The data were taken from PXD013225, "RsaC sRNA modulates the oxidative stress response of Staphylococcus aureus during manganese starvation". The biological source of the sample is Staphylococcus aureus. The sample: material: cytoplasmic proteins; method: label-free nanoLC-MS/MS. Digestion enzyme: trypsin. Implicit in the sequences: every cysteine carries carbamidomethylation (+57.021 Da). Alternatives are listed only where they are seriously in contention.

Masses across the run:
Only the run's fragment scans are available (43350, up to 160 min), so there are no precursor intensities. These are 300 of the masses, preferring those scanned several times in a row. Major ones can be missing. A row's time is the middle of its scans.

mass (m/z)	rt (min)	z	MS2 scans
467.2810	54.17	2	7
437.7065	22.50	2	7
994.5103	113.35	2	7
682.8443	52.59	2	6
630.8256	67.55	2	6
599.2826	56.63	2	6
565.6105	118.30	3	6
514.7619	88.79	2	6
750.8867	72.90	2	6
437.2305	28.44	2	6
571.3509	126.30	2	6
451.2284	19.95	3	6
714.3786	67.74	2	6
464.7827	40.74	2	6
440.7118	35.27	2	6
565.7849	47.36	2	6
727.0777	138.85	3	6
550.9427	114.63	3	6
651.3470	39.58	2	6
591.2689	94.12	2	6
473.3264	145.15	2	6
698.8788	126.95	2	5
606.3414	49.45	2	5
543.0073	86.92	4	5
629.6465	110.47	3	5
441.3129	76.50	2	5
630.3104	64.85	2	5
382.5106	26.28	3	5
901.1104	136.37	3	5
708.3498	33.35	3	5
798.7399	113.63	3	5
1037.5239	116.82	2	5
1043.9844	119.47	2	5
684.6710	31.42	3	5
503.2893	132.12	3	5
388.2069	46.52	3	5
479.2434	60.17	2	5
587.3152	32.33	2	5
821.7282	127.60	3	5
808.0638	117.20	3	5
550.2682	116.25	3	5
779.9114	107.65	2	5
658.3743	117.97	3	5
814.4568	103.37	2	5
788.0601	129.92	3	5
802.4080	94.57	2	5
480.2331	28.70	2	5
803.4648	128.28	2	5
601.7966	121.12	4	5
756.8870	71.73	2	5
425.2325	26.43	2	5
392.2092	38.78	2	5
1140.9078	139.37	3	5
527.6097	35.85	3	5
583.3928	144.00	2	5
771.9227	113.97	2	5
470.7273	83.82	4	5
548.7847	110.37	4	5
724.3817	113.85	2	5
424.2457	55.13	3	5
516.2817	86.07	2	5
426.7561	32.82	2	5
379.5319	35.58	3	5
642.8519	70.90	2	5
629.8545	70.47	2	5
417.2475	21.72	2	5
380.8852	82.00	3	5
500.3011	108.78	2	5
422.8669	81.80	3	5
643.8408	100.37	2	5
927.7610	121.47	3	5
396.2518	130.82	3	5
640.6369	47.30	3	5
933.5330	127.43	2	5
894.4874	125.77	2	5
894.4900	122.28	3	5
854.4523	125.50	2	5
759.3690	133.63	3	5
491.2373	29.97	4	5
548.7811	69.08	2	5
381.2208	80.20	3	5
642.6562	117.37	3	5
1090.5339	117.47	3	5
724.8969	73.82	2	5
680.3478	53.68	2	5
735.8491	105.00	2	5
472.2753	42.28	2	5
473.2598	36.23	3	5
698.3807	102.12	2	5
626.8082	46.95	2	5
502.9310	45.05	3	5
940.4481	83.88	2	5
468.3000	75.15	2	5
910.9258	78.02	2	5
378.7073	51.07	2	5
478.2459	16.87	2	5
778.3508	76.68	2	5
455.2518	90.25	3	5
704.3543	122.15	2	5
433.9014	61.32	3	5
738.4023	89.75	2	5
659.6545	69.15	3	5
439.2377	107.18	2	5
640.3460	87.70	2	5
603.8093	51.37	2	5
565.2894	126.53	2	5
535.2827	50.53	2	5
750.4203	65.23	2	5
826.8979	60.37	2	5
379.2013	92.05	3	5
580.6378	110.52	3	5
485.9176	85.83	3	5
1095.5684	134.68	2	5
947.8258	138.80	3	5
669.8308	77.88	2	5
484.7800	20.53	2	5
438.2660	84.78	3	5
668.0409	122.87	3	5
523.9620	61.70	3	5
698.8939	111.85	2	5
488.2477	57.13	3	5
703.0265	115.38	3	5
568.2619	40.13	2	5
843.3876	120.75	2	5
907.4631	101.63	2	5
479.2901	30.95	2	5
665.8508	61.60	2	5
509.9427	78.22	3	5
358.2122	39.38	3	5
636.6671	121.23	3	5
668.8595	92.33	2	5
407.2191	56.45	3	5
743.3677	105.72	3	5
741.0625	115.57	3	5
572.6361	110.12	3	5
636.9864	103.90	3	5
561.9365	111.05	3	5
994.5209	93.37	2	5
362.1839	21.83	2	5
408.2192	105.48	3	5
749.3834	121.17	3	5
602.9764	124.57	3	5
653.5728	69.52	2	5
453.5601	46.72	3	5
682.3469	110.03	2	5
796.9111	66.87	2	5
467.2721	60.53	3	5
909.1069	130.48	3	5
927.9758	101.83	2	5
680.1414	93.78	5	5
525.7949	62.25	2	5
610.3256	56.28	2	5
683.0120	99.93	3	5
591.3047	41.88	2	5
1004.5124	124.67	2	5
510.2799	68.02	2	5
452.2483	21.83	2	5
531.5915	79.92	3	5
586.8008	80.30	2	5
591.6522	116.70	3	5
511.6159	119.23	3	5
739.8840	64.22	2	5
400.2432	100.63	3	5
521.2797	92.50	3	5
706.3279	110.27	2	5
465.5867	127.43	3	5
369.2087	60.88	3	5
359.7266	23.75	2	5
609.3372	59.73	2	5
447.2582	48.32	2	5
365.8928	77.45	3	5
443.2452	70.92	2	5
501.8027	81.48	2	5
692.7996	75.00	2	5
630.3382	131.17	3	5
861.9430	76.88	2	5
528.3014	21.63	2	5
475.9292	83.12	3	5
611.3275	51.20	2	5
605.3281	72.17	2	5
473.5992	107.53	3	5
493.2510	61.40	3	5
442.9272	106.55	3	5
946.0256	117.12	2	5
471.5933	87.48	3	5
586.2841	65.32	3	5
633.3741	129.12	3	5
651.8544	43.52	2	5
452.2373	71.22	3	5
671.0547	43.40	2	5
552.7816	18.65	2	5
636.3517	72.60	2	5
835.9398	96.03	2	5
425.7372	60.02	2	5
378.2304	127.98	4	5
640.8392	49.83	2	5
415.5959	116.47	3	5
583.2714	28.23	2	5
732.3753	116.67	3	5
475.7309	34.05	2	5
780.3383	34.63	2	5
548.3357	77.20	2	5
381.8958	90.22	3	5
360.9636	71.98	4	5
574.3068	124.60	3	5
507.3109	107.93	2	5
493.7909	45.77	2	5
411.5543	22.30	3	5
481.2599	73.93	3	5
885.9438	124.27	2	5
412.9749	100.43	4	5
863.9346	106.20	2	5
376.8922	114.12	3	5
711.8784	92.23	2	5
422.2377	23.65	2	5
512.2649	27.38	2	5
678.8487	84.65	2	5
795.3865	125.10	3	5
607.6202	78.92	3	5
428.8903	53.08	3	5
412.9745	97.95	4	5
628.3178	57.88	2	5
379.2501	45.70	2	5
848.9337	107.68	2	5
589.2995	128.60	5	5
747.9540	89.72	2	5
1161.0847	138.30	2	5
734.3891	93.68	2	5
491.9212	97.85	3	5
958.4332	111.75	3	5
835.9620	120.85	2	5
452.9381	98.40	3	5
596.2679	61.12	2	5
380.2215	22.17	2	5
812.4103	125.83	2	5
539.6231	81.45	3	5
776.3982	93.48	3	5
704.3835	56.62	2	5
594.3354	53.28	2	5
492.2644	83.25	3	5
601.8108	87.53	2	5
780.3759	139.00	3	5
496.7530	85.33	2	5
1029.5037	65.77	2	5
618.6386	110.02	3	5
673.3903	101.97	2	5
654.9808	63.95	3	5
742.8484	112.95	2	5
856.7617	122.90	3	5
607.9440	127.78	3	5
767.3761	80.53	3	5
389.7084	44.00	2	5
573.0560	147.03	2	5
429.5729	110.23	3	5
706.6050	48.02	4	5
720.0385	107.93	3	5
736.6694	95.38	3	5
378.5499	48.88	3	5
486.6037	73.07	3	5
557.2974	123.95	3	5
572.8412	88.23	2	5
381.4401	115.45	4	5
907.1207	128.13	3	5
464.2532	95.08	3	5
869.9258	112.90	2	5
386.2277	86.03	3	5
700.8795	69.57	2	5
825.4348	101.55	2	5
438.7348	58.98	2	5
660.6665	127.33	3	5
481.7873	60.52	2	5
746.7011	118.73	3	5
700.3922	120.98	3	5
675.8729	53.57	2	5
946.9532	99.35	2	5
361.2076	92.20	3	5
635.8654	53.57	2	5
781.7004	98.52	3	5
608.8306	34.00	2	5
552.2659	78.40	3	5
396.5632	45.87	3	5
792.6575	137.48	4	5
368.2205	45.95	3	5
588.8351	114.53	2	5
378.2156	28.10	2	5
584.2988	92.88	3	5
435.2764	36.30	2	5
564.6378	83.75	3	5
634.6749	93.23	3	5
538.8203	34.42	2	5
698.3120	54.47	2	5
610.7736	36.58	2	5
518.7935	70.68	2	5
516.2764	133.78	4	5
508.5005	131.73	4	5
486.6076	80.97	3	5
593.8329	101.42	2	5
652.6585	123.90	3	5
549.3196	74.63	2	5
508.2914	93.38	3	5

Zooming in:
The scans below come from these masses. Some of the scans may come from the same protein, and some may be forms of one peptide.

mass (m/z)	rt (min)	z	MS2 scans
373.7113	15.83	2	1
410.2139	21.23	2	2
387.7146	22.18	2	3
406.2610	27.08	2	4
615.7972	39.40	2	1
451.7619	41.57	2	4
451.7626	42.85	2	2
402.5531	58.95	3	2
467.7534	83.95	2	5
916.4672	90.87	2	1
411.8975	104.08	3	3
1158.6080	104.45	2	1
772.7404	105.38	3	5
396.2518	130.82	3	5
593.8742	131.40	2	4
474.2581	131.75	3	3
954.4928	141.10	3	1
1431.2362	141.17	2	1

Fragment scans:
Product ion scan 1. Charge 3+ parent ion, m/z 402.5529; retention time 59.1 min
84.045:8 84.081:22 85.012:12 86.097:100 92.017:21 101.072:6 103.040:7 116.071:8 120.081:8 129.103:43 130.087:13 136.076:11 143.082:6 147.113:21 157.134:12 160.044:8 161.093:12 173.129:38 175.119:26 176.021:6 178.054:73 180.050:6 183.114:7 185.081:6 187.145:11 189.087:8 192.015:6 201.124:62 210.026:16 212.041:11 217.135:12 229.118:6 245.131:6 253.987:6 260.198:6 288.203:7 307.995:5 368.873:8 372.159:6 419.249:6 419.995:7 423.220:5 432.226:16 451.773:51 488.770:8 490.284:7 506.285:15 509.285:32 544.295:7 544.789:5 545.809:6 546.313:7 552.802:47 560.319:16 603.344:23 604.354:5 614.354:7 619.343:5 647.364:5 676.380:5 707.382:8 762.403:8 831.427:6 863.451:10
Marked peaks:
  175.119 y1
  288.203 y2
  419.249 y3
  490.284 y4
  451.773 y7²⁺
  509.285 y8²⁺
  552.802 y9²⁺
  368.873 y9³⁺
  189.087 b2
  161.093 a2
  84.045 immonium Q-NH3
  84.081 immonium K-NH3
  86.097 immonium L/I
  101.072 immonium Q
Peptide: TSDQRKAMLR (confident)
Protein: Large ribosomal subunit protein bL17 (rplQ, Q99S46)

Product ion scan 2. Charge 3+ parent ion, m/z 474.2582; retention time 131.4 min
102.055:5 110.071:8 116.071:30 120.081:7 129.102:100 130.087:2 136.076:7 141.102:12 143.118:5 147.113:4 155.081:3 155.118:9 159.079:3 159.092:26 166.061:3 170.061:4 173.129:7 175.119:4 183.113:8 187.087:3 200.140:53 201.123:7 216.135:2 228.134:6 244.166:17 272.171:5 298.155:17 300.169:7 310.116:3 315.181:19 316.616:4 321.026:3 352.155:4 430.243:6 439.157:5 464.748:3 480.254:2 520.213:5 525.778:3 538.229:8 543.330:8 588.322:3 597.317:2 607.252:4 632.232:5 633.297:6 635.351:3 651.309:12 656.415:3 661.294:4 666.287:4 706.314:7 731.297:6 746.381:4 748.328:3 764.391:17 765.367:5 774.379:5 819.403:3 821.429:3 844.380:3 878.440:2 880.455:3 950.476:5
Marked peaks:
  116.071 y1
  244.166 y2
  430.243 y3
  543.330 y4
  272.171 y4²⁺
  656.415 y5
  597.317 y10²⁺
  228.134 b2
  666.287 b6
  878.440 b8
  588.322 y10-H2O²⁺
  748.328 b7-NH3
  200.140 a2
  310.116 internal GHD
  439.157 internal EGHD
  102.055 immonium E
  110.071 immonium H
  159.092 immonium W
Peptide: NIEGHDVLLWKP (confident)
Protein: Uncharacterized N-acetyltransferase SAV1176 (SAV1176, Q931T2) (or a close relative)

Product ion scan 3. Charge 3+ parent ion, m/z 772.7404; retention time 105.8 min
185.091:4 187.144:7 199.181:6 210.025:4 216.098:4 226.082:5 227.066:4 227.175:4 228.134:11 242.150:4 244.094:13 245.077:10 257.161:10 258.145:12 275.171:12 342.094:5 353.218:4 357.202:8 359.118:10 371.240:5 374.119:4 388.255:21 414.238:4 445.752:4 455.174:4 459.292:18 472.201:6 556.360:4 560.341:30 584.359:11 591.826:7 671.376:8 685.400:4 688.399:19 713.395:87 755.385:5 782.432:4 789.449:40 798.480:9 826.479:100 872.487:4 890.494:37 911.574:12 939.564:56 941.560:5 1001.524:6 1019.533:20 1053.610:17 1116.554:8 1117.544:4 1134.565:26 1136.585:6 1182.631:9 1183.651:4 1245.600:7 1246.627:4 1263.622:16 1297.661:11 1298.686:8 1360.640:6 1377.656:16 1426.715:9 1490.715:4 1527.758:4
Marked peaks:
  275.171 y2
  388.255 y3
  459.292 y4
  560.341 y5
  688.399 y6
  789.449 y7
  890.494 y8
  445.752 y8²⁺
  1019.533 y9
  1134.565 y10
  1263.622 y11
  1377.656 y12
  1490.715 y13
  371.240 b3
  584.359 b5
  713.395 b6
  357.202 b6²⁺
  826.479 b7
  939.564 b8
  1053.610 b9
  1182.631 b10
  591.826 b10²⁺
  1297.661 b11
  1426.715 b12
  1527.758 b13
  257.161 y2-H2O
  258.145 y2-NH3
  671.376 y6-NH3
  872.487 y8-H2O
  1001.524 y9-H2O
  1116.554 y10-H2O
  1117.544 y10-NH3
  1245.600 y11-H2O
  1360.640 y12-NH3
  755.385 b13-H2O²⁺
  187.144 a2
  556.360 a5
  685.400 a6
  798.480 a7
  911.574 a8
  199.181 internal IL-CO
  216.098 internal NE-CO
  226.082 internal NE-H2O
  227.066 internal ED-H2O
  227.175 internal IL
  228.134 internal LN
  242.150 internal LQ
  244.094 internal NE
  245.077 internal ED
  359.118 internal NED
  374.119 internal EDE
  414.238 internal QTAL
  472.201 internal LNED
Peptide: TLRNVEILNEDETTQTALQK (tentative); alternatively TIRNVEILNEDETTQTALQK (tentative)
Protein: Large ribosomal subunit protein bL17 (rplQ, Q99S46)

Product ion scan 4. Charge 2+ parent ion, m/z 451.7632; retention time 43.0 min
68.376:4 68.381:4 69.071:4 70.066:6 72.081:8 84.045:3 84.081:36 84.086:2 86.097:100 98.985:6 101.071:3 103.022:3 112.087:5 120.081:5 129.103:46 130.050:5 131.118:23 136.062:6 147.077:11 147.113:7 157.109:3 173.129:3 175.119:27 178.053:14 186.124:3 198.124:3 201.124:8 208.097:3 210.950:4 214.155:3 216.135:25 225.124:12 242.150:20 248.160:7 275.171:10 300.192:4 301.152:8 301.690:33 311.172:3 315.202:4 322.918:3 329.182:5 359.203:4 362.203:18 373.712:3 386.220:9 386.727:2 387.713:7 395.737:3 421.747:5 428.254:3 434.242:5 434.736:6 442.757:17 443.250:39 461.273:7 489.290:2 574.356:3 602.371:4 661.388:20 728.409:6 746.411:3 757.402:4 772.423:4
Marked peaks:
  175.119 y1
  489.290 y4
  602.371 y5
  301.690 y5²⁺
  359.203 y6²⁺
  387.713 y7²⁺
  186.124 b2
  301.152 b3
  728.409 b7
  157.109 y1-H2O
  757.402 y7-NH3
  442.757 p-H2O²⁺
  443.250 p-NH3²⁺
  84.081 immonium K-NH3
  86.097 immonium L/I
  112.087 immonium R-NH3
Peptide: KGDLASRR (confident)
Protein: Large ribosomal subunit protein bL17 (rplQ, Q99S46)
Probable second peptide in the scan: IQSLVSKQ [z=2] - y1 147.077, b2 242.150, y2 275.171, b3 329.182, y3 362.203, y4 461.273, y5 574.356, y6 661.388

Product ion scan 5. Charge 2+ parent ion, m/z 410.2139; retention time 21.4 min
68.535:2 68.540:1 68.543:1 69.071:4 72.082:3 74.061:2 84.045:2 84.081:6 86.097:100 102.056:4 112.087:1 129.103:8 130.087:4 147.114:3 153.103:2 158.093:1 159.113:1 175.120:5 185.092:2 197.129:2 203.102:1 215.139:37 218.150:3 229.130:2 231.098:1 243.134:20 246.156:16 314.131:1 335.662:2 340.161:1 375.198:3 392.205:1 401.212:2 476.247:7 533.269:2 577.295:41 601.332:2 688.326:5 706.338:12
Marked peaks:
  175.120 y1
  246.156 y2
  375.198 y3
  476.247 y4
  577.295 y5
  706.338 y6
  243.134 b2
  158.093 y1-NH3
  229.130 y2-NH3
  688.326 y6-H2O
  215.139 a2
  401.212 p-H2O²⁺
  185.092 internal TT-H2O
  203.102 internal TT
  231.098 internal ET
  74.061 immonium T
  84.045 immonium E-H2O
  86.097 immonium L/I
  102.056 immonium E
  112.087 immonium R-NH3
Peptide: IETTEAR (confident)
Protein: Large ribosomal subunit protein bL17 (rplQ, Q99S46)

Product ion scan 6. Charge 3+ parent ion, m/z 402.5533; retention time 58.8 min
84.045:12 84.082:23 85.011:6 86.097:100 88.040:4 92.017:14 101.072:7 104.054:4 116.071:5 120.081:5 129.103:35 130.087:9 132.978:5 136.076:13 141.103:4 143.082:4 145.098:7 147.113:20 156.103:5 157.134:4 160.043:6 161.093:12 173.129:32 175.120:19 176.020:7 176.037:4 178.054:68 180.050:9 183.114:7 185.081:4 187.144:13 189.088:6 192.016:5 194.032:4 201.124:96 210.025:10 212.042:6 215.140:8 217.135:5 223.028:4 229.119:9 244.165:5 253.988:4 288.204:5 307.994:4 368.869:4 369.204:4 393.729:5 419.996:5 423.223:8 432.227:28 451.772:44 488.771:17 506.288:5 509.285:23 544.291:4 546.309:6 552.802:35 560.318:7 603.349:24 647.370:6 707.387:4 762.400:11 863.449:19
Same precursor as scan 1 and at about the same time. The peaks in common include that scan's b2, y1, y2, y7²⁺, y8²⁺, y9²⁺ and y9³⁺.
Marked peaks:
  175.120 y1
  288.204 y2
  451.772 y7²⁺
  509.285 y8²⁺
  552.802 y9²⁺
  368.869 y9³⁺
  189.088 b2
  544.291 y9-NH3²⁺
  161.093 a2
  84.045 immonium Q-NH3
  84.082 immonium K-NH3
  86.097 immonium L/I
  88.040 immonium D
  101.072 immonium Q
  104.054 immonium M
  369.204 y9³⁺ isotope
Peptide: TSDQRKAMLR (fairly confident); alternatively DIITDEDKKK with an M+1 precursor (doubtful)
Protein: Large ribosomal subunit protein bL17 (rplQ, Q99S46)

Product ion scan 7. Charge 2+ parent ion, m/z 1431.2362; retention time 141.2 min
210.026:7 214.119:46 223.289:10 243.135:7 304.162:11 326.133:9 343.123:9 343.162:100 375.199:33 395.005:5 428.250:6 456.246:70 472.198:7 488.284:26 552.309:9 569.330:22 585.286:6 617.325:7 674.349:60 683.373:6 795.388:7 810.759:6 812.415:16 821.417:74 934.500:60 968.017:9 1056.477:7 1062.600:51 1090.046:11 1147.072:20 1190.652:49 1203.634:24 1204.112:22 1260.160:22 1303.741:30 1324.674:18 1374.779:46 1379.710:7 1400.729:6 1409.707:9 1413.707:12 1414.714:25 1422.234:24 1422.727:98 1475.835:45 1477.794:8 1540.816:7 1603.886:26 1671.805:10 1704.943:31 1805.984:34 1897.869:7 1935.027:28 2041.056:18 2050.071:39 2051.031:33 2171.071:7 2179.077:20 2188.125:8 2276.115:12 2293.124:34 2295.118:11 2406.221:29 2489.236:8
Marked peaks:
  304.162 y2
  375.199 y3
  488.284 y4
  617.325 y5
  674.349 y6
  821.417 y7
  934.500 y8
  1062.600 y9
  1190.652 y10
  1303.741 y11
  1374.779 y12
  1475.835 y13
  1603.886 y14
  1704.943 y15
  1805.984 y16
  1935.027 y17
  968.017 y17²⁺
  2050.071 y18
  2179.077 y19
  1090.046 y19²⁺
  2293.124 y20
  1147.072 y20²⁺
  2406.221 y21
  1260.160 y22²⁺
  1324.674 y23²⁺
  214.119 b2
  343.162 b3
  456.246 b4
  569.330 b5
  683.373 b6
  812.415 b7
  1056.477 b9
  1671.805 b15
  2041.056 b18
  2188.125 b19
  2276.115 y20-NH3
  326.133 b3-NH3
  552.309 b5-NH3
  795.388 b7-NH3
  2171.071 b19-NH3
  428.250 a4
  1422.234 p-H2O²⁺
  1422.727 p-NH3²⁺
  243.135 internal EI
Peptide: NVEILNEDETTQTALQKLFGEIAER (confident)
Protein: Large ribosomal subunit protein bL17 (rplQ, Q99S46)

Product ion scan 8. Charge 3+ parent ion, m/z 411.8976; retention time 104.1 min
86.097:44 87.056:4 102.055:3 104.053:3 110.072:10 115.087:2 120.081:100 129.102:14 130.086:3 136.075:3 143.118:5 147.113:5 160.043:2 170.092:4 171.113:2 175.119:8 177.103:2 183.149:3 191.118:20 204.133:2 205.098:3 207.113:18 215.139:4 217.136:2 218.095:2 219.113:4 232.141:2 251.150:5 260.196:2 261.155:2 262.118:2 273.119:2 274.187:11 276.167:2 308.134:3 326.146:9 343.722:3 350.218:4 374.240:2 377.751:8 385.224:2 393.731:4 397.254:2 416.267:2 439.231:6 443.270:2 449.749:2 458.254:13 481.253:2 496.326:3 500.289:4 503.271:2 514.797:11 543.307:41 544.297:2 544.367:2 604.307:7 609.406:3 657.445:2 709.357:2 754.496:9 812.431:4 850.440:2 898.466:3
Marked peaks:
  175.119 y1
  232.141 y2
  416.267 y4
  544.367 y5
  657.445 y6
  754.496 y7
  377.751 y7²⁺
  443.270 y8²⁺
  500.289 y9²⁺
  207.113 a2
  143.118 internal IG-CO
  171.113 internal IG
  262.118 internal FN
  86.097 immonium L/I
  87.056 immonium N
  104.053 immonium M
  120.081 immonium F
Peptide: SFNMPIKAIGR (fairly confident)
Protein: Uncharacterized N-acetyltransferase SAV1176 (SAV1176, Q931T2) (or a close relative)

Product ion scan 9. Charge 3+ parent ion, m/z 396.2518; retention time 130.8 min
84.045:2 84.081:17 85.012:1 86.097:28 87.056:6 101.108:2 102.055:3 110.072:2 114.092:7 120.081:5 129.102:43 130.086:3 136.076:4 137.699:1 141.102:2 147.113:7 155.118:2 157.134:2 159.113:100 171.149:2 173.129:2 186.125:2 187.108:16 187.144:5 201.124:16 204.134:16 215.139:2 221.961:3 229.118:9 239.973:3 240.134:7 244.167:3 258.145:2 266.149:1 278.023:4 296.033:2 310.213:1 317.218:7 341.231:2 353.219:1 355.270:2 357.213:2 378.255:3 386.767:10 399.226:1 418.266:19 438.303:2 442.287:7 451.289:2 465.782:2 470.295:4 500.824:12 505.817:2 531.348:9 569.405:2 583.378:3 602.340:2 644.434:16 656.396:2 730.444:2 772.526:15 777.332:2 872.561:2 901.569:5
Marked peaks:
  147.113 y1
  204.134 y2
  317.218 y3
  159.113 y3²⁺
  418.266 y4
  531.348 y5
  644.434 y6
  772.526 y7
  386.767 y7²⁺
  901.569 y8
  451.289 y8²⁺
  500.824 y9²⁺
  187.108 b2
  656.396 b6
  129.102 y1-H2O
  130.086 y1-NH3
  186.125 y2-H2O
  201.124 y4-NH3²⁺
  378.255 y7-NH3²⁺
  442.287 y8-H2O²⁺
  187.144 internal IT-CO
  215.139 internal IT
  229.118 internal VE
  240.134 internal EK-H2O
  258.145 internal EK
  355.270 internal KLI
  357.213 internal VEK
  470.295 internal VEKL
  84.045 immonium E-H2O
  84.081 immonium K-NH3
  86.097 immonium L/I
  101.108 immonium K
  102.055 immonium E
Peptide: SVVEKLITLGK (confident)
Protein: Large ribosomal subunit protein bL17 (rplQ, Q99S46)

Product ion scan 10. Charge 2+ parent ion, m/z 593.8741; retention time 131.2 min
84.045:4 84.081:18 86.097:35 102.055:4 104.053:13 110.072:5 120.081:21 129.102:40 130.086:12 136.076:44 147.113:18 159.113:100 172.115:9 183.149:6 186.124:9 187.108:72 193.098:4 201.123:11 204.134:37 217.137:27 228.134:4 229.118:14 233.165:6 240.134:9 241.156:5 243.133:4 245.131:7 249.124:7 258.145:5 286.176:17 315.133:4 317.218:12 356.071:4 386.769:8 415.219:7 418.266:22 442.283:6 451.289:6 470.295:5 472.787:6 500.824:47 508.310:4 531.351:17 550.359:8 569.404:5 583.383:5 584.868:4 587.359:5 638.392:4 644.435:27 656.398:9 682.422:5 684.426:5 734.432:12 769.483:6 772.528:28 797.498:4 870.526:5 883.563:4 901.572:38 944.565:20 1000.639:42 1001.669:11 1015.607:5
Same neutral mass as scan 9, in a different charge state and at about the same time. Recurring here: scan 9's y4, y5, y6, y7, y7²⁺, y8, y8²⁺ and y9²⁺.
Marked peaks:
  147.113 y1
  204.134 y2
  317.218 y3
  418.266 y4
  531.351 y5
  644.435 y6
  772.528 y7
  386.769 y7²⁺
  901.572 y8
  451.289 y8²⁺
  1000.639 y9
  500.824 y9²⁺
  550.359 y10²⁺
  187.108 b2
  286.176 b3
  415.219 b4
  656.398 b6
  769.483 b7
  870.526 b8
  129.102 y1-H2O
  130.086 y1-NH3
  186.124 y2-H2O
  883.563 y8-H2O
  442.283 y8-H2O²⁺
  638.392 b6-H2O
  159.113 a2
  584.868 p-H2O²⁺
  201.123 internal VE-CO
  229.118 internal VE
  240.134 internal EK-H2O
  258.145 internal EK
  470.295 internal VEKL
  84.045 immonium E-H2O
  84.081 immonium K-NH3
  86.097 immonium L/I
  102.055 immonium E
Peptide: SVVEKLITLGK (confident)
Protein: Large ribosomal subunit protein bL17 (rplQ, Q99S46)

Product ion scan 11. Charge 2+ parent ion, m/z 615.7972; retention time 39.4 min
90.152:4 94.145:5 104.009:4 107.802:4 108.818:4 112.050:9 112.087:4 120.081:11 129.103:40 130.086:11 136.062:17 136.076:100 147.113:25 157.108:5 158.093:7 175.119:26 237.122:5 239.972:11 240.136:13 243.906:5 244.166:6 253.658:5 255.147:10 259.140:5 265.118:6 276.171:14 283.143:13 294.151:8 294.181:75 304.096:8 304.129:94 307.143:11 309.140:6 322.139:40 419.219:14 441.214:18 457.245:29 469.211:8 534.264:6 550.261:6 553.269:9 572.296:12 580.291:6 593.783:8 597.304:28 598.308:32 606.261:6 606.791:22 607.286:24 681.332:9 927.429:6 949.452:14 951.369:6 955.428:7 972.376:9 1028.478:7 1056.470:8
Marked peaks:
  175.119 y1
  276.171 y2
  553.269 y5
  681.332 y6
  419.219 y7²⁺
  534.264 y9²⁺
  265.118 b2
  550.261 b4
  955.428 b8
  1056.470 b9
  157.108 y1-H2O
  158.093 y1-NH3
  259.140 y2-NH3
  949.452 y8-NH3
  469.211 b8-H2O²⁺
  237.122 a2
  927.429 a8
  1028.478 a9
  606.791 p-H2O²⁺
  607.286 p-NH3²⁺
  304.129 internal GYT-H2O
  322.139 internal GYT
  112.087 immonium R-NH3
  136.076 immonium Y
Peptide: YTERQGGYTR (confident)
Protein: Large ribosomal subunit protein bL17 (rplQ, Q99S46)

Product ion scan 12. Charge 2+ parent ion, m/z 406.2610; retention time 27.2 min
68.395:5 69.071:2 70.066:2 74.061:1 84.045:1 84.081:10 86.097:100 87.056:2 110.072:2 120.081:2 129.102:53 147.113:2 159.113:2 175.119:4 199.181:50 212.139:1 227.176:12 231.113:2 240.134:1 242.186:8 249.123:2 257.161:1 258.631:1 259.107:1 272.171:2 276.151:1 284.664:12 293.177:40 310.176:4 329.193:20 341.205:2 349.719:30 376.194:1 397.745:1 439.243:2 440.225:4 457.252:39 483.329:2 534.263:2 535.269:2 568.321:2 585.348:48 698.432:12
Marked peaks:
  175.119 y1
  272.171 y2
  329.193 y3
  457.252 y4
  585.348 y5
  293.177 y5²⁺
  698.432 y6
  349.719 y6²⁺
  227.176 b2
  483.329 b4
  439.243 y4-H2O
  440.225 y4-NH3
  568.321 y5-NH3
  284.664 y5-NH3²⁺
  341.205 y6-NH3²⁺
  199.181 a2
  397.745 p-NH3²⁺
  242.186 internal LK
  257.161 internal KQ
  70.066 immonium P
  84.045 immonium Q-NH3
  84.081 immonium K-NH3
  86.097 immonium L/I
Peptide: ILKQGPR (confident)
Protein: Large ribosomal subunit protein bL17 (rplQ, Q99S46)

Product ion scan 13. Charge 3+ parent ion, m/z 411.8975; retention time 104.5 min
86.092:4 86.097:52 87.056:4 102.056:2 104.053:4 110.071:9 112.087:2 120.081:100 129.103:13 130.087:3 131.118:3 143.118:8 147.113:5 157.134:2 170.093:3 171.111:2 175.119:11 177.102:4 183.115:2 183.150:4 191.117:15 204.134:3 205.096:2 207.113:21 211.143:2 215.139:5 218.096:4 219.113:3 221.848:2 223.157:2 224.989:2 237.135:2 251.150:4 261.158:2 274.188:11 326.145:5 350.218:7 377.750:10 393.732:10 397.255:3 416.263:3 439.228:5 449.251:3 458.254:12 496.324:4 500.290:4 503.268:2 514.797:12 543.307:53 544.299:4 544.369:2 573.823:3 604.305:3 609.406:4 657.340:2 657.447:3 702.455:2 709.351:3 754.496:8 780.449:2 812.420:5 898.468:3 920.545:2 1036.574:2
Marked peaks:
  175.119 y1
  274.188 y2
  393.732 y6²⁺
  458.254 y7²⁺
  514.797 y8²⁺
  543.307 y9²⁺
  205.096 b2
  898.468 y7-NH3
  449.251 y7-H2O²⁺
  177.102 a2
  143.118 internal GI-CO
  171.111 internal GI
  86.097 immonium L/I
  87.056 immonium N
  102.056 immonium E
  112.087 immonium R-NH3
  120.081 immonium F
Peptide: FGIELNREVR with an M+1 precursor (fairly confident); alternatively SFNMPIKAIGR (doubtful)
Protein: UDP-N-acetylenolpyruvoylglucosamine reductase (murB, P61431)

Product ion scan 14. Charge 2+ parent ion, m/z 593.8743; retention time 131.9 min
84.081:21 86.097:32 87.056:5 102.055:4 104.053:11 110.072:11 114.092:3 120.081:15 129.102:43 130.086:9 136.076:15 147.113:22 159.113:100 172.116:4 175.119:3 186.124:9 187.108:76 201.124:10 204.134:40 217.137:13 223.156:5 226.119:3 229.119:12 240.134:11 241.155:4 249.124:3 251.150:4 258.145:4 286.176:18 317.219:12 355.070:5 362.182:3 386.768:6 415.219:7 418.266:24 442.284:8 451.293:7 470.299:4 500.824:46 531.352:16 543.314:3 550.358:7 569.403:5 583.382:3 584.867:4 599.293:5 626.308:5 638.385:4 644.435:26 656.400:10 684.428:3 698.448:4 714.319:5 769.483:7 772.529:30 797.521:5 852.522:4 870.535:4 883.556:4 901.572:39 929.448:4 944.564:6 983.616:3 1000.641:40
The same precursor as scan 10. Recurring here: that scan's y6, y7, y7²⁺, y8, y8²⁺, y9, y9²⁺ and y10²⁺.
Marked peaks:
  147.113 y1
  204.134 y2
  317.219 y3
  418.266 y4
  531.352 y5
  644.435 y6
  772.529 y7
  386.768 y7²⁺
  901.572 y8
  451.293 y8²⁺
  1000.641 y9
  500.824 y9²⁺
  550.358 y10²⁺
  187.108 b2
  286.176 b3
  415.219 b4
  543.314 b5
  656.400 b6
  769.483 b7
  870.535 b8
  983.616 b9
  129.102 y1-H2O
  130.086 y1-NH3
  186.124 y2-H2O
  883.556 y8-H2O
  442.284 y8-H2O²⁺
  638.385 b6-H2O
  852.522 b8-H2O
  159.113 a2
  584.867 p-H2O²⁺
  201.124 internal VE-CO
  229.119 internal VE
  240.134 internal EK-H2O
  258.145 internal EK
  470.299 internal VEKL
  84.081 immonium K-NH3
  86.097 immonium L/I
  102.055 immonium E
Peptide: SVVEKLITLGK (confident)
Protein: Large ribosomal subunit protein bL17 (rplQ, Q99S46)

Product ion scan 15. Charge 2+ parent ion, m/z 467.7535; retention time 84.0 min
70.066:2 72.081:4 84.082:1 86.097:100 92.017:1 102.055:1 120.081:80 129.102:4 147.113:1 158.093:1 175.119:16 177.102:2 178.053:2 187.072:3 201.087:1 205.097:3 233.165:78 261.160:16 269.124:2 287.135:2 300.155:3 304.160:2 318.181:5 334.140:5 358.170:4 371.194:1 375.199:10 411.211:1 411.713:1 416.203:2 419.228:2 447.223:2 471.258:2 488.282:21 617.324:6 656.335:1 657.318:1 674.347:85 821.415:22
Relative to scan 7, the neutral mass is about 1926.97 Da lighter. Shared peaks include that scan's y2, y3, y4, y5, y6 and y7. Shifted by that mass: scan 7's b19 to 261.160 (b2 here).
Marked peaks:
  175.119 y1
  304.160 y2
  375.199 y3
  488.282 y4
  617.324 y5
  674.347 y6
  821.415 y7
  411.211 y7²⁺
  261.160 b2
  318.181 b3
  447.223 b4
  158.093 y1-NH3
  287.135 y2-NH3
  358.170 y3-NH3
  471.258 y4-NH3
  656.335 y6-H2O
  657.318 y6-NH3
  233.165 a2
  419.228 a4
  177.102 internal FG-CO
  187.072 internal GE
  201.087 internal AE
  205.097 internal FG
  300.155 internal GEI
  334.140 internal FGE
  371.194 internal GEIA
  86.097 immonium L/I
  102.055 immonium E
  120.081 immonium F
Peptide: LFGEIAER (confident)
Protein: Large ribosomal subunit protein bL17 (rplQ, Q99S46)

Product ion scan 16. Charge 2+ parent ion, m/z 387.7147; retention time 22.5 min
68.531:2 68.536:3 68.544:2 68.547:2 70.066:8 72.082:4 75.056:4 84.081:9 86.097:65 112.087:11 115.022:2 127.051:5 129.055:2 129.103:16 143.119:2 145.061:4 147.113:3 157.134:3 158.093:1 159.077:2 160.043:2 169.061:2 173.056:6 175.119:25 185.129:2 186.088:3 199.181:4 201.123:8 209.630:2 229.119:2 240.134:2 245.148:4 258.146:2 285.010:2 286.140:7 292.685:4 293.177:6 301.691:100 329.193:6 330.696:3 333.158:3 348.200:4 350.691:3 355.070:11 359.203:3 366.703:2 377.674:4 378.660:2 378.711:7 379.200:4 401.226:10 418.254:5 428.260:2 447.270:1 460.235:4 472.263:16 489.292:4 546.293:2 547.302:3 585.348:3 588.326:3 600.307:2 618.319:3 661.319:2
Relative to scan 4, the neutral mass is about 128.10 Da lighter. Recurring here: that scan's y1, y4, y5²⁺ and y6²⁺. Moved by the same mass: scan 4's b3 to 173.056 (b2 here), b7 to 600.307 (b6 here).
Marked peaks:
  175.119 y1
  418.254 y3
  489.292 y4
  245.148 y4²⁺
  301.691 y5²⁺
  359.203 y6²⁺
  173.056 b2
  286.140 b3
  600.307 b6
  158.093 y1-NH3
  401.226 y3-NH3
  472.263 y4-NH3
  585.348 y5-NH3
  292.685 y5-H2O²⁺
  293.177 y5-NH3²⁺
  350.691 y6-NH3²⁺
  145.061 a2
  258.146 a3
  378.711 p-H2O²⁺
  379.200 p-NH3²⁺
  157.134 internal LA-CO
  159.077 internal AS
  185.129 internal LA
  201.123 internal DL-CO
  229.119 internal DL
  428.260 internal LASR
  86.097 immonium L/I
  112.087 immonium R-NH3
Peptide: GDLASRR (confident)
Protein: Large ribosomal subunit protein bL17 (rplQ, Q99S46)

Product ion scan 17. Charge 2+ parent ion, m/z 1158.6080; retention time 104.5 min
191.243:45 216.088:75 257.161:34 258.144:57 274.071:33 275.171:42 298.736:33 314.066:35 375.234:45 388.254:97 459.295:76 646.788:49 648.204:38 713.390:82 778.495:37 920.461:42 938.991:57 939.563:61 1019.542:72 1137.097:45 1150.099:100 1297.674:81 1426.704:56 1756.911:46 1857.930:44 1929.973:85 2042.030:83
Marked peaks:
  275.171 y2
  388.254 y3
  459.295 y4
  1019.542 y9
  713.390 b6
  939.563 b8
  1297.674 b11
  1426.704 b12
  1857.930 b16
  2042.030 b18
  257.161 y2-H2O
  258.144 y2-NH3
  920.461 b16-H2O²⁺
  1150.099 p-NH3²⁺
Peptide: TLRNVEILNEDETTQTALQK (tentative); alternatively TIRNVEILNEDETTQTALQK (tentative)
Protein: Large ribosomal subunit protein bL17 (rplQ, Q99S46)

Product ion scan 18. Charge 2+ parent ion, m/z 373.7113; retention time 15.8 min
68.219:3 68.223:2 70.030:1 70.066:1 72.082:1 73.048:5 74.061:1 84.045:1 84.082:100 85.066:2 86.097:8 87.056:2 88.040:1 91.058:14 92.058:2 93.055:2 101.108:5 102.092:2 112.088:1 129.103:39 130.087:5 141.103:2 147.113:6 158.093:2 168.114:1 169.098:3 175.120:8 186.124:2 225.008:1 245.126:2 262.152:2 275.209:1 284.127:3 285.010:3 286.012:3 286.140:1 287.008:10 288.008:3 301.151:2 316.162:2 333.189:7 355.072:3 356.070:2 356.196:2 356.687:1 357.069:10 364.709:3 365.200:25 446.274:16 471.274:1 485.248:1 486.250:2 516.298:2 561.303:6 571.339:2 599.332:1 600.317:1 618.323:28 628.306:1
Compared with scan 4, this peptide measures about 156.10 Da lighter. Recurring here: scan 4's b2, b3 and y1. Shifted by that mass: scan 4's y4 to 333.189 (y3 here), y5 to 446.274 (y4 here).
Marked peaks:
  175.120 y1
  262.152 y2
  333.189 y3
  446.274 y4
  561.303 y5
  618.323 y6
  186.124 b2
  301.151 b3
  158.093 y1-NH3
  245.126 y2-NH3
  316.162 y3-NH3
  600.317 y6-H2O
  168.114 b2-H2O
  169.098 b2-NH3
  284.127 b3-NH3
  101.108 a1
  364.709 p-H2O²⁺
  365.200 p-NH3²⁺
  286.140 internal GDL
  84.082 immonium K-NH3
  86.097 immonium L/I
  88.040 immonium D
  112.088 immonium R-NH3
Peptide: KGDLASR (confident)
Protein: Large ribosomal subunit protein bL17 (rplQ, Q99S46)

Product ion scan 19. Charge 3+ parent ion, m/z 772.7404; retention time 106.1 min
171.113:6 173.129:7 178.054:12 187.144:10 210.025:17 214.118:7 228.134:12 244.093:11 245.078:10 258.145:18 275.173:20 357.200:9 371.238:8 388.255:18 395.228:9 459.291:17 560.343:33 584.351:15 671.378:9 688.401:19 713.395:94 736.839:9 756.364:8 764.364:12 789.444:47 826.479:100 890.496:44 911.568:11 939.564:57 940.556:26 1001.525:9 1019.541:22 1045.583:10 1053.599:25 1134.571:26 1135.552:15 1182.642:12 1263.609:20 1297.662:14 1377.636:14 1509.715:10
Marked peaks:
  275.173 y2
  388.255 y3
  459.291 y4
  560.343 y5
  688.401 y6
  789.444 y7
  395.228 y7²⁺
  890.496 y8
  1019.541 y9
  1134.571 y10
  1263.609 y11
  1377.636 y12
  371.238 b3
  584.351 b5
  713.395 b6
  357.200 b6²⁺
  826.479 b7
  939.564 b8
  1053.599 b9
  1182.642 b10
  1297.662 b11
  258.145 y2-NH3
  671.378 y6-NH3
  1001.525 y9-H2O
  187.144 a2
  911.568 a8
  214.118 internal NV
  228.134 internal LN
  244.093 internal NE
  245.078 internal ED
Peptide: TLRNVEILNEDETTQTALQK (tentative); alternatively TIRNVEILNEDETTQTALQK (tentative)
Protein: Large ribosomal subunit protein bL17 (rplQ, Q99S46)

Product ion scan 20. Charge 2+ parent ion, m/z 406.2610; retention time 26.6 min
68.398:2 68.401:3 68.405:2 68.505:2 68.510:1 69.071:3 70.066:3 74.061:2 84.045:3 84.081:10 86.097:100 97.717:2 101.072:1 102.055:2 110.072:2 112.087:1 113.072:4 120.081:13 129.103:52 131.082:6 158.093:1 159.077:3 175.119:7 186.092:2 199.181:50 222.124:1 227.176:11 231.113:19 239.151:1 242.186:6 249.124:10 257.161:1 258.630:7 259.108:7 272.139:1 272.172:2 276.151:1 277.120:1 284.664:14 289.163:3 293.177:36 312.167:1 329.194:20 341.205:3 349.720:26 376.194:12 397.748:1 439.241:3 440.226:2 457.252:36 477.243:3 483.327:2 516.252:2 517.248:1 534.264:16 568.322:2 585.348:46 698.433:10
The same precursor as scan 12. The peaks in common include scan 12's y1, y2, y3, y4, y5, y5²⁺, y6 and y6²⁺.
Marked peaks:
  175.119 y1
  272.172 y2
  329.194 y3
  457.252 y4
  585.348 y5
  293.177 y5²⁺
  698.433 y6
  349.720 y6²⁺
  227.176 b2
  483.327 b4
  158.093 y1-NH3
  312.167 y3-NH3
  439.241 y4-H2O
  440.226 y4-NH3
  568.322 y5-NH3
  284.664 y5-NH3²⁺
  341.205 y6-NH3²⁺
  199.181 a2
  397.748 p-NH3²⁺
  242.186 internal LK
  257.161 internal KQ
  70.066 immonium P
  84.045 immonium Q-NH3
  84.081 immonium K-NH3
  86.097 immonium L/I
  101.072 immonium Q
  112.087 immonium R-NH3
Peptide: ILKQGPR (confident)
Protein: Large ribosomal subunit protein bL17 (rplQ, Q99S46)

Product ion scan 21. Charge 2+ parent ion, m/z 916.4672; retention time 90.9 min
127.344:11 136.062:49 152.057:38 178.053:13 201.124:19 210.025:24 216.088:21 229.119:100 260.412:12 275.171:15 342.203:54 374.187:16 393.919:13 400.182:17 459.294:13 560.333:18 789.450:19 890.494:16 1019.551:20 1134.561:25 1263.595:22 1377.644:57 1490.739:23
Marked peaks:
  275.171 y2
  459.294 y4
  560.333 y5
  789.450 y7
  890.494 y8
  1019.551 y9
  1134.561 y10
  1263.595 y11
  1377.644 y12
  1490.739 y13
  229.119 b2
  342.203 b3
  201.124 a2
Peptide: VEILNEDETTQTALQK (confident)
Protein: Large ribosomal subunit protein bL17 (rplQ, Q99S46)

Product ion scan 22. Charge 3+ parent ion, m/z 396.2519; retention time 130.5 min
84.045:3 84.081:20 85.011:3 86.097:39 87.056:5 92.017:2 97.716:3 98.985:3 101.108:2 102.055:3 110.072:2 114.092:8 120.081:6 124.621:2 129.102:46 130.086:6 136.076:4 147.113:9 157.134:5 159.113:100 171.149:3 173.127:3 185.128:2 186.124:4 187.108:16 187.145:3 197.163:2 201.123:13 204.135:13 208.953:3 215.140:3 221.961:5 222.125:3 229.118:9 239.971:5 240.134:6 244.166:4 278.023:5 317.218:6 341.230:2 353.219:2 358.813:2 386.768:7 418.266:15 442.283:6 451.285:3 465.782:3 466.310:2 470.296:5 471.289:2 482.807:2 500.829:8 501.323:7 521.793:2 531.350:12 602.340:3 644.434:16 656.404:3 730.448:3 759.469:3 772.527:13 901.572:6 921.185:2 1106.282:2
The same neutral mass as scan 14, at another charge. Shared peaks include scan 14's y4, y5, y6, y7, y7²⁺, y8, y8²⁺ and y9²⁺.
Marked peaks:
  147.113 y1
  204.135 y2
  317.218 y3
  159.113 y3²⁺
  418.266 y4
  531.350 y5
  644.434 y6
  772.527 y7
  386.768 y7²⁺
  901.572 y8
  451.285 y8²⁺
  500.829 y9²⁺
  187.108 b2
  656.404 b6
  129.102 y1-H2O
  130.086 y1-NH3
  186.124 y2-H2O
  201.123 y4-NH3²⁺
  442.283 y8-H2O²⁺
  187.145 internal IT-CO
  215.140 internal IT
  229.118 internal VE
  470.296 internal VEKL
  84.045 immonium E-H2O
  84.081 immonium K-NH3
  86.097 immonium L/I
  101.108 immonium K
  102.055 immonium E
Peptide: SVVEKLITLGK (confident)
Protein: Large ribosomal subunit protein bL17 (rplQ, Q99S46)

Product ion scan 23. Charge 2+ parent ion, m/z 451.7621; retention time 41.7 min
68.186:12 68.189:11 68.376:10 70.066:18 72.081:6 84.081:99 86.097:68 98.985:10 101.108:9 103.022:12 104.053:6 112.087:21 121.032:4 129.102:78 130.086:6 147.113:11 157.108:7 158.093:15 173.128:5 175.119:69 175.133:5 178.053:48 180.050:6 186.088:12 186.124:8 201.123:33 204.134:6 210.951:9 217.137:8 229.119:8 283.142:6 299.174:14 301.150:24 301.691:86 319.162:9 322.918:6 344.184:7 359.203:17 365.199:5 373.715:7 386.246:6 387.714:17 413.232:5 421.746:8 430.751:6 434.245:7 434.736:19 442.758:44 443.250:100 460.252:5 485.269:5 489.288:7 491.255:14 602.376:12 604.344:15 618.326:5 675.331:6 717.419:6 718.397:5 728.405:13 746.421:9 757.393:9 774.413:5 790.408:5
The same precursor as scan 4. Shared peaks include that scan's b3, b7, y1, y4, y5, y5²⁺, y6²⁺ and y7²⁺.
Marked peaks:
  175.119 y1
  489.288 y4
  602.376 y5
  301.691 y5²⁺
  359.203 y6²⁺
  774.413 y7
  387.714 y7²⁺
  186.124 b2
  301.150 b3
  485.269 b5
  728.405 b7
  157.108 y1-H2O
  158.093 y1-NH3
  757.393 y7-NH3
  283.142 b3-H2O
  101.108 a1
  442.758 p-H2O²⁺
  443.250 p-NH3²⁺
  201.123 internal DL-CO
  229.119 internal DL
  84.081 immonium K-NH3
  86.097 immonium L/I
  112.087 immonium R-NH3
Peptide: KGDLASRR (confident)
Protein: Large ribosomal subunit protein bL17 (rplQ, Q99S46)

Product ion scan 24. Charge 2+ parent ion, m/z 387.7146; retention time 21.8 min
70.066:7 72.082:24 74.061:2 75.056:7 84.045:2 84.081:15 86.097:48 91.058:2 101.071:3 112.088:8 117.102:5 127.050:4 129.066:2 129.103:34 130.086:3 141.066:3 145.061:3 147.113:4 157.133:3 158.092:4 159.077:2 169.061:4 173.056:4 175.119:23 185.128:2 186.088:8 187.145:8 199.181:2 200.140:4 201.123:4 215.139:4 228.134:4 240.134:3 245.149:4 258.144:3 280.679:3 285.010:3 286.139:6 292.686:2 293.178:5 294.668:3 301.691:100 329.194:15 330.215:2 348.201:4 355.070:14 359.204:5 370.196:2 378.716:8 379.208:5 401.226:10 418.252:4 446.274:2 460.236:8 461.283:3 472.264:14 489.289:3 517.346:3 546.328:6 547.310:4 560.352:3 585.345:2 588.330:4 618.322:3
Same precursor as scan 16. The peaks in common include that scan's b2, b3, y1, y3, y4, y4²⁺, y5²⁺ and y6²⁺.
Marked peaks:
  175.119 y1
  418.252 y3
  489.289 y4
  245.149 y4²⁺
  301.691 y5²⁺
  359.204 y6²⁺
  173.056 b2
  286.139 b3
  158.092 y1-NH3
  401.226 y3-NH3
  472.264 y4-NH3
  585.345 y5-NH3
  292.686 y5-H2O²⁺
  293.178 y5-NH3²⁺
  145.061 a2
  258.144 a3
  141.066 internal AS-H2O
  157.133 internal LA-CO
  159.077 internal AS
  185.128 internal LA
  86.097 immonium L/I
  112.088 immonium R-NH3
Peptide: GDLASRR (fairly confident)
Protein: Large ribosomal subunit protein bL17 (rplQ, Q99S46)

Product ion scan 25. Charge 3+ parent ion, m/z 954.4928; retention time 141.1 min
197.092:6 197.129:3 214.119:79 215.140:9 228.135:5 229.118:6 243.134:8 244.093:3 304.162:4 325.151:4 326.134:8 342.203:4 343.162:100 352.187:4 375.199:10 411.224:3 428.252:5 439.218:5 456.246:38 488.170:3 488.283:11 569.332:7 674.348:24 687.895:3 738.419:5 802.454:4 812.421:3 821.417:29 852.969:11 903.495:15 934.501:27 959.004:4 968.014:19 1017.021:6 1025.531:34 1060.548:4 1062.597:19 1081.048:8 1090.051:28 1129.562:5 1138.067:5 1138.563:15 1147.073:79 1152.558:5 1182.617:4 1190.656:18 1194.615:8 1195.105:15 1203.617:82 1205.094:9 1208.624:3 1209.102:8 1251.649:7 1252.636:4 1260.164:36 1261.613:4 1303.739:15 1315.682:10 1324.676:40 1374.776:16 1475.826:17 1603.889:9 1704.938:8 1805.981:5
Same neutral mass as scan 7, at another charge and at about the same time. Shared peaks include scan 7's y14, y15, y16, y17²⁺, y19²⁺, y20²⁺, y22²⁺ and y23²⁺.
Marked peaks:
  304.162 y2
  375.199 y3
  488.283 y4
  674.348 y6
  821.417 y7
  934.501 y8
  1062.597 y9
  1190.656 y10
  1303.739 y11
  1374.776 y12
  687.895 y12²⁺
  1475.826 y13
  738.419 y13²⁺
  1603.889 y14
  802.454 y14²⁺
  1704.938 y15
  852.969 y15²⁺
  1805.981 y16
  903.495 y16²⁺
  968.014 y17²⁺
  1025.531 y18²⁺
  1090.051 y19²⁺
  1147.073 y20²⁺
  1203.617 y21²⁺
  1260.164 y22²⁺
  1324.676 y23²⁺
  214.119 b2
  343.162 b3
  456.246 b4
  569.332 b5
  812.421 b7
  959.004 y17-H2O²⁺
  1017.021 y18-NH3²⁺
  1081.048 y19-H2O²⁺
  1138.067 y20-H2O²⁺
  1138.563 y20-NH3²⁺
  1194.615 y21-H2O²⁺
  1195.105 y21-NH3²⁺
  1251.649 y22-NH3²⁺
  1315.682 y23-H2O²⁺
  197.092 b2-NH3
  325.151 b3-H2O
  326.134 b3-NH3
  439.218 b4-NH3
  428.252 a4
  215.140 internal EI-CO
  228.135 internal LN
  229.118 internal VE
  243.134 internal EI
  244.093 internal NE
  342.203 internal VEI
Peptide: NVEILNEDETTQTALQKLFGEIAER (confident)
Protein: Large ribosomal subunit protein bL17 (rplQ, Q99S46)

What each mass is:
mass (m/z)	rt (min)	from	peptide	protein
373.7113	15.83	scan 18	KGDLASR	rplQ
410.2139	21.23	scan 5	IETTEAR	rplQ
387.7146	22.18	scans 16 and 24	GDLASRR	rplQ
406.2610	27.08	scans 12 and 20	ILKQGPR	rplQ
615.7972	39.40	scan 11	YTERQGGYTR	rplQ
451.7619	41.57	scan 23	KGDLASRR	rplQ
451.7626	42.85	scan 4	KGDLASRR	rplQ
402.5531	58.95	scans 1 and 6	TSDQRKAMLR	rplQ
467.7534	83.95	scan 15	LFGEIAER	rplQ
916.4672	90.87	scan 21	VEILNEDETTQTALQK	rplQ
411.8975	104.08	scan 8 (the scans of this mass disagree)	SFNMPIKAIGR	SAV1176 (or a close relative)
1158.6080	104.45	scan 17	TLRNVEILNEDETTQTALQK (I or L uncertain)	rplQ
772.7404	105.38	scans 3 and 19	TLRNVEILNEDETTQTALQK (I or L uncertain)	rplQ
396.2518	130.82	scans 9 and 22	SVVEKLITLGK	rplQ
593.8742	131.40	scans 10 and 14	SVVEKLITLGK	rplQ
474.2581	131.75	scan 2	NIEGHDVLLWKP	SAV1176 (or a close relative)
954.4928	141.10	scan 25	NVEILNEDETTQTALQKLFGEIAER	rplQ
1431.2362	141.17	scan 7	NVEILNEDETTQTALQKLFGEIAER	rplQ

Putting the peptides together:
- Scans 1, 3, 4, 5, 6, 7, 9, 10, 11, 12, 14, 15, 16, 17, 18, 19, 20, 21, 22, 23, 24 and 25: 12 peptides of Large ribosomal subunit protein bL17 (rplQ, Q99S46). These scans cover residues 9-18, 30-36, 42-60 and 65-109 of its 122 residues.
- Scans 2 and 8: 2 peptides of Uncharacterized N-acetyltransferase SAV1176 (SAV1176, Q931T2). These scans cover residues 106-116 and 135-146 of its 148 residues. Each could also come from a close relative.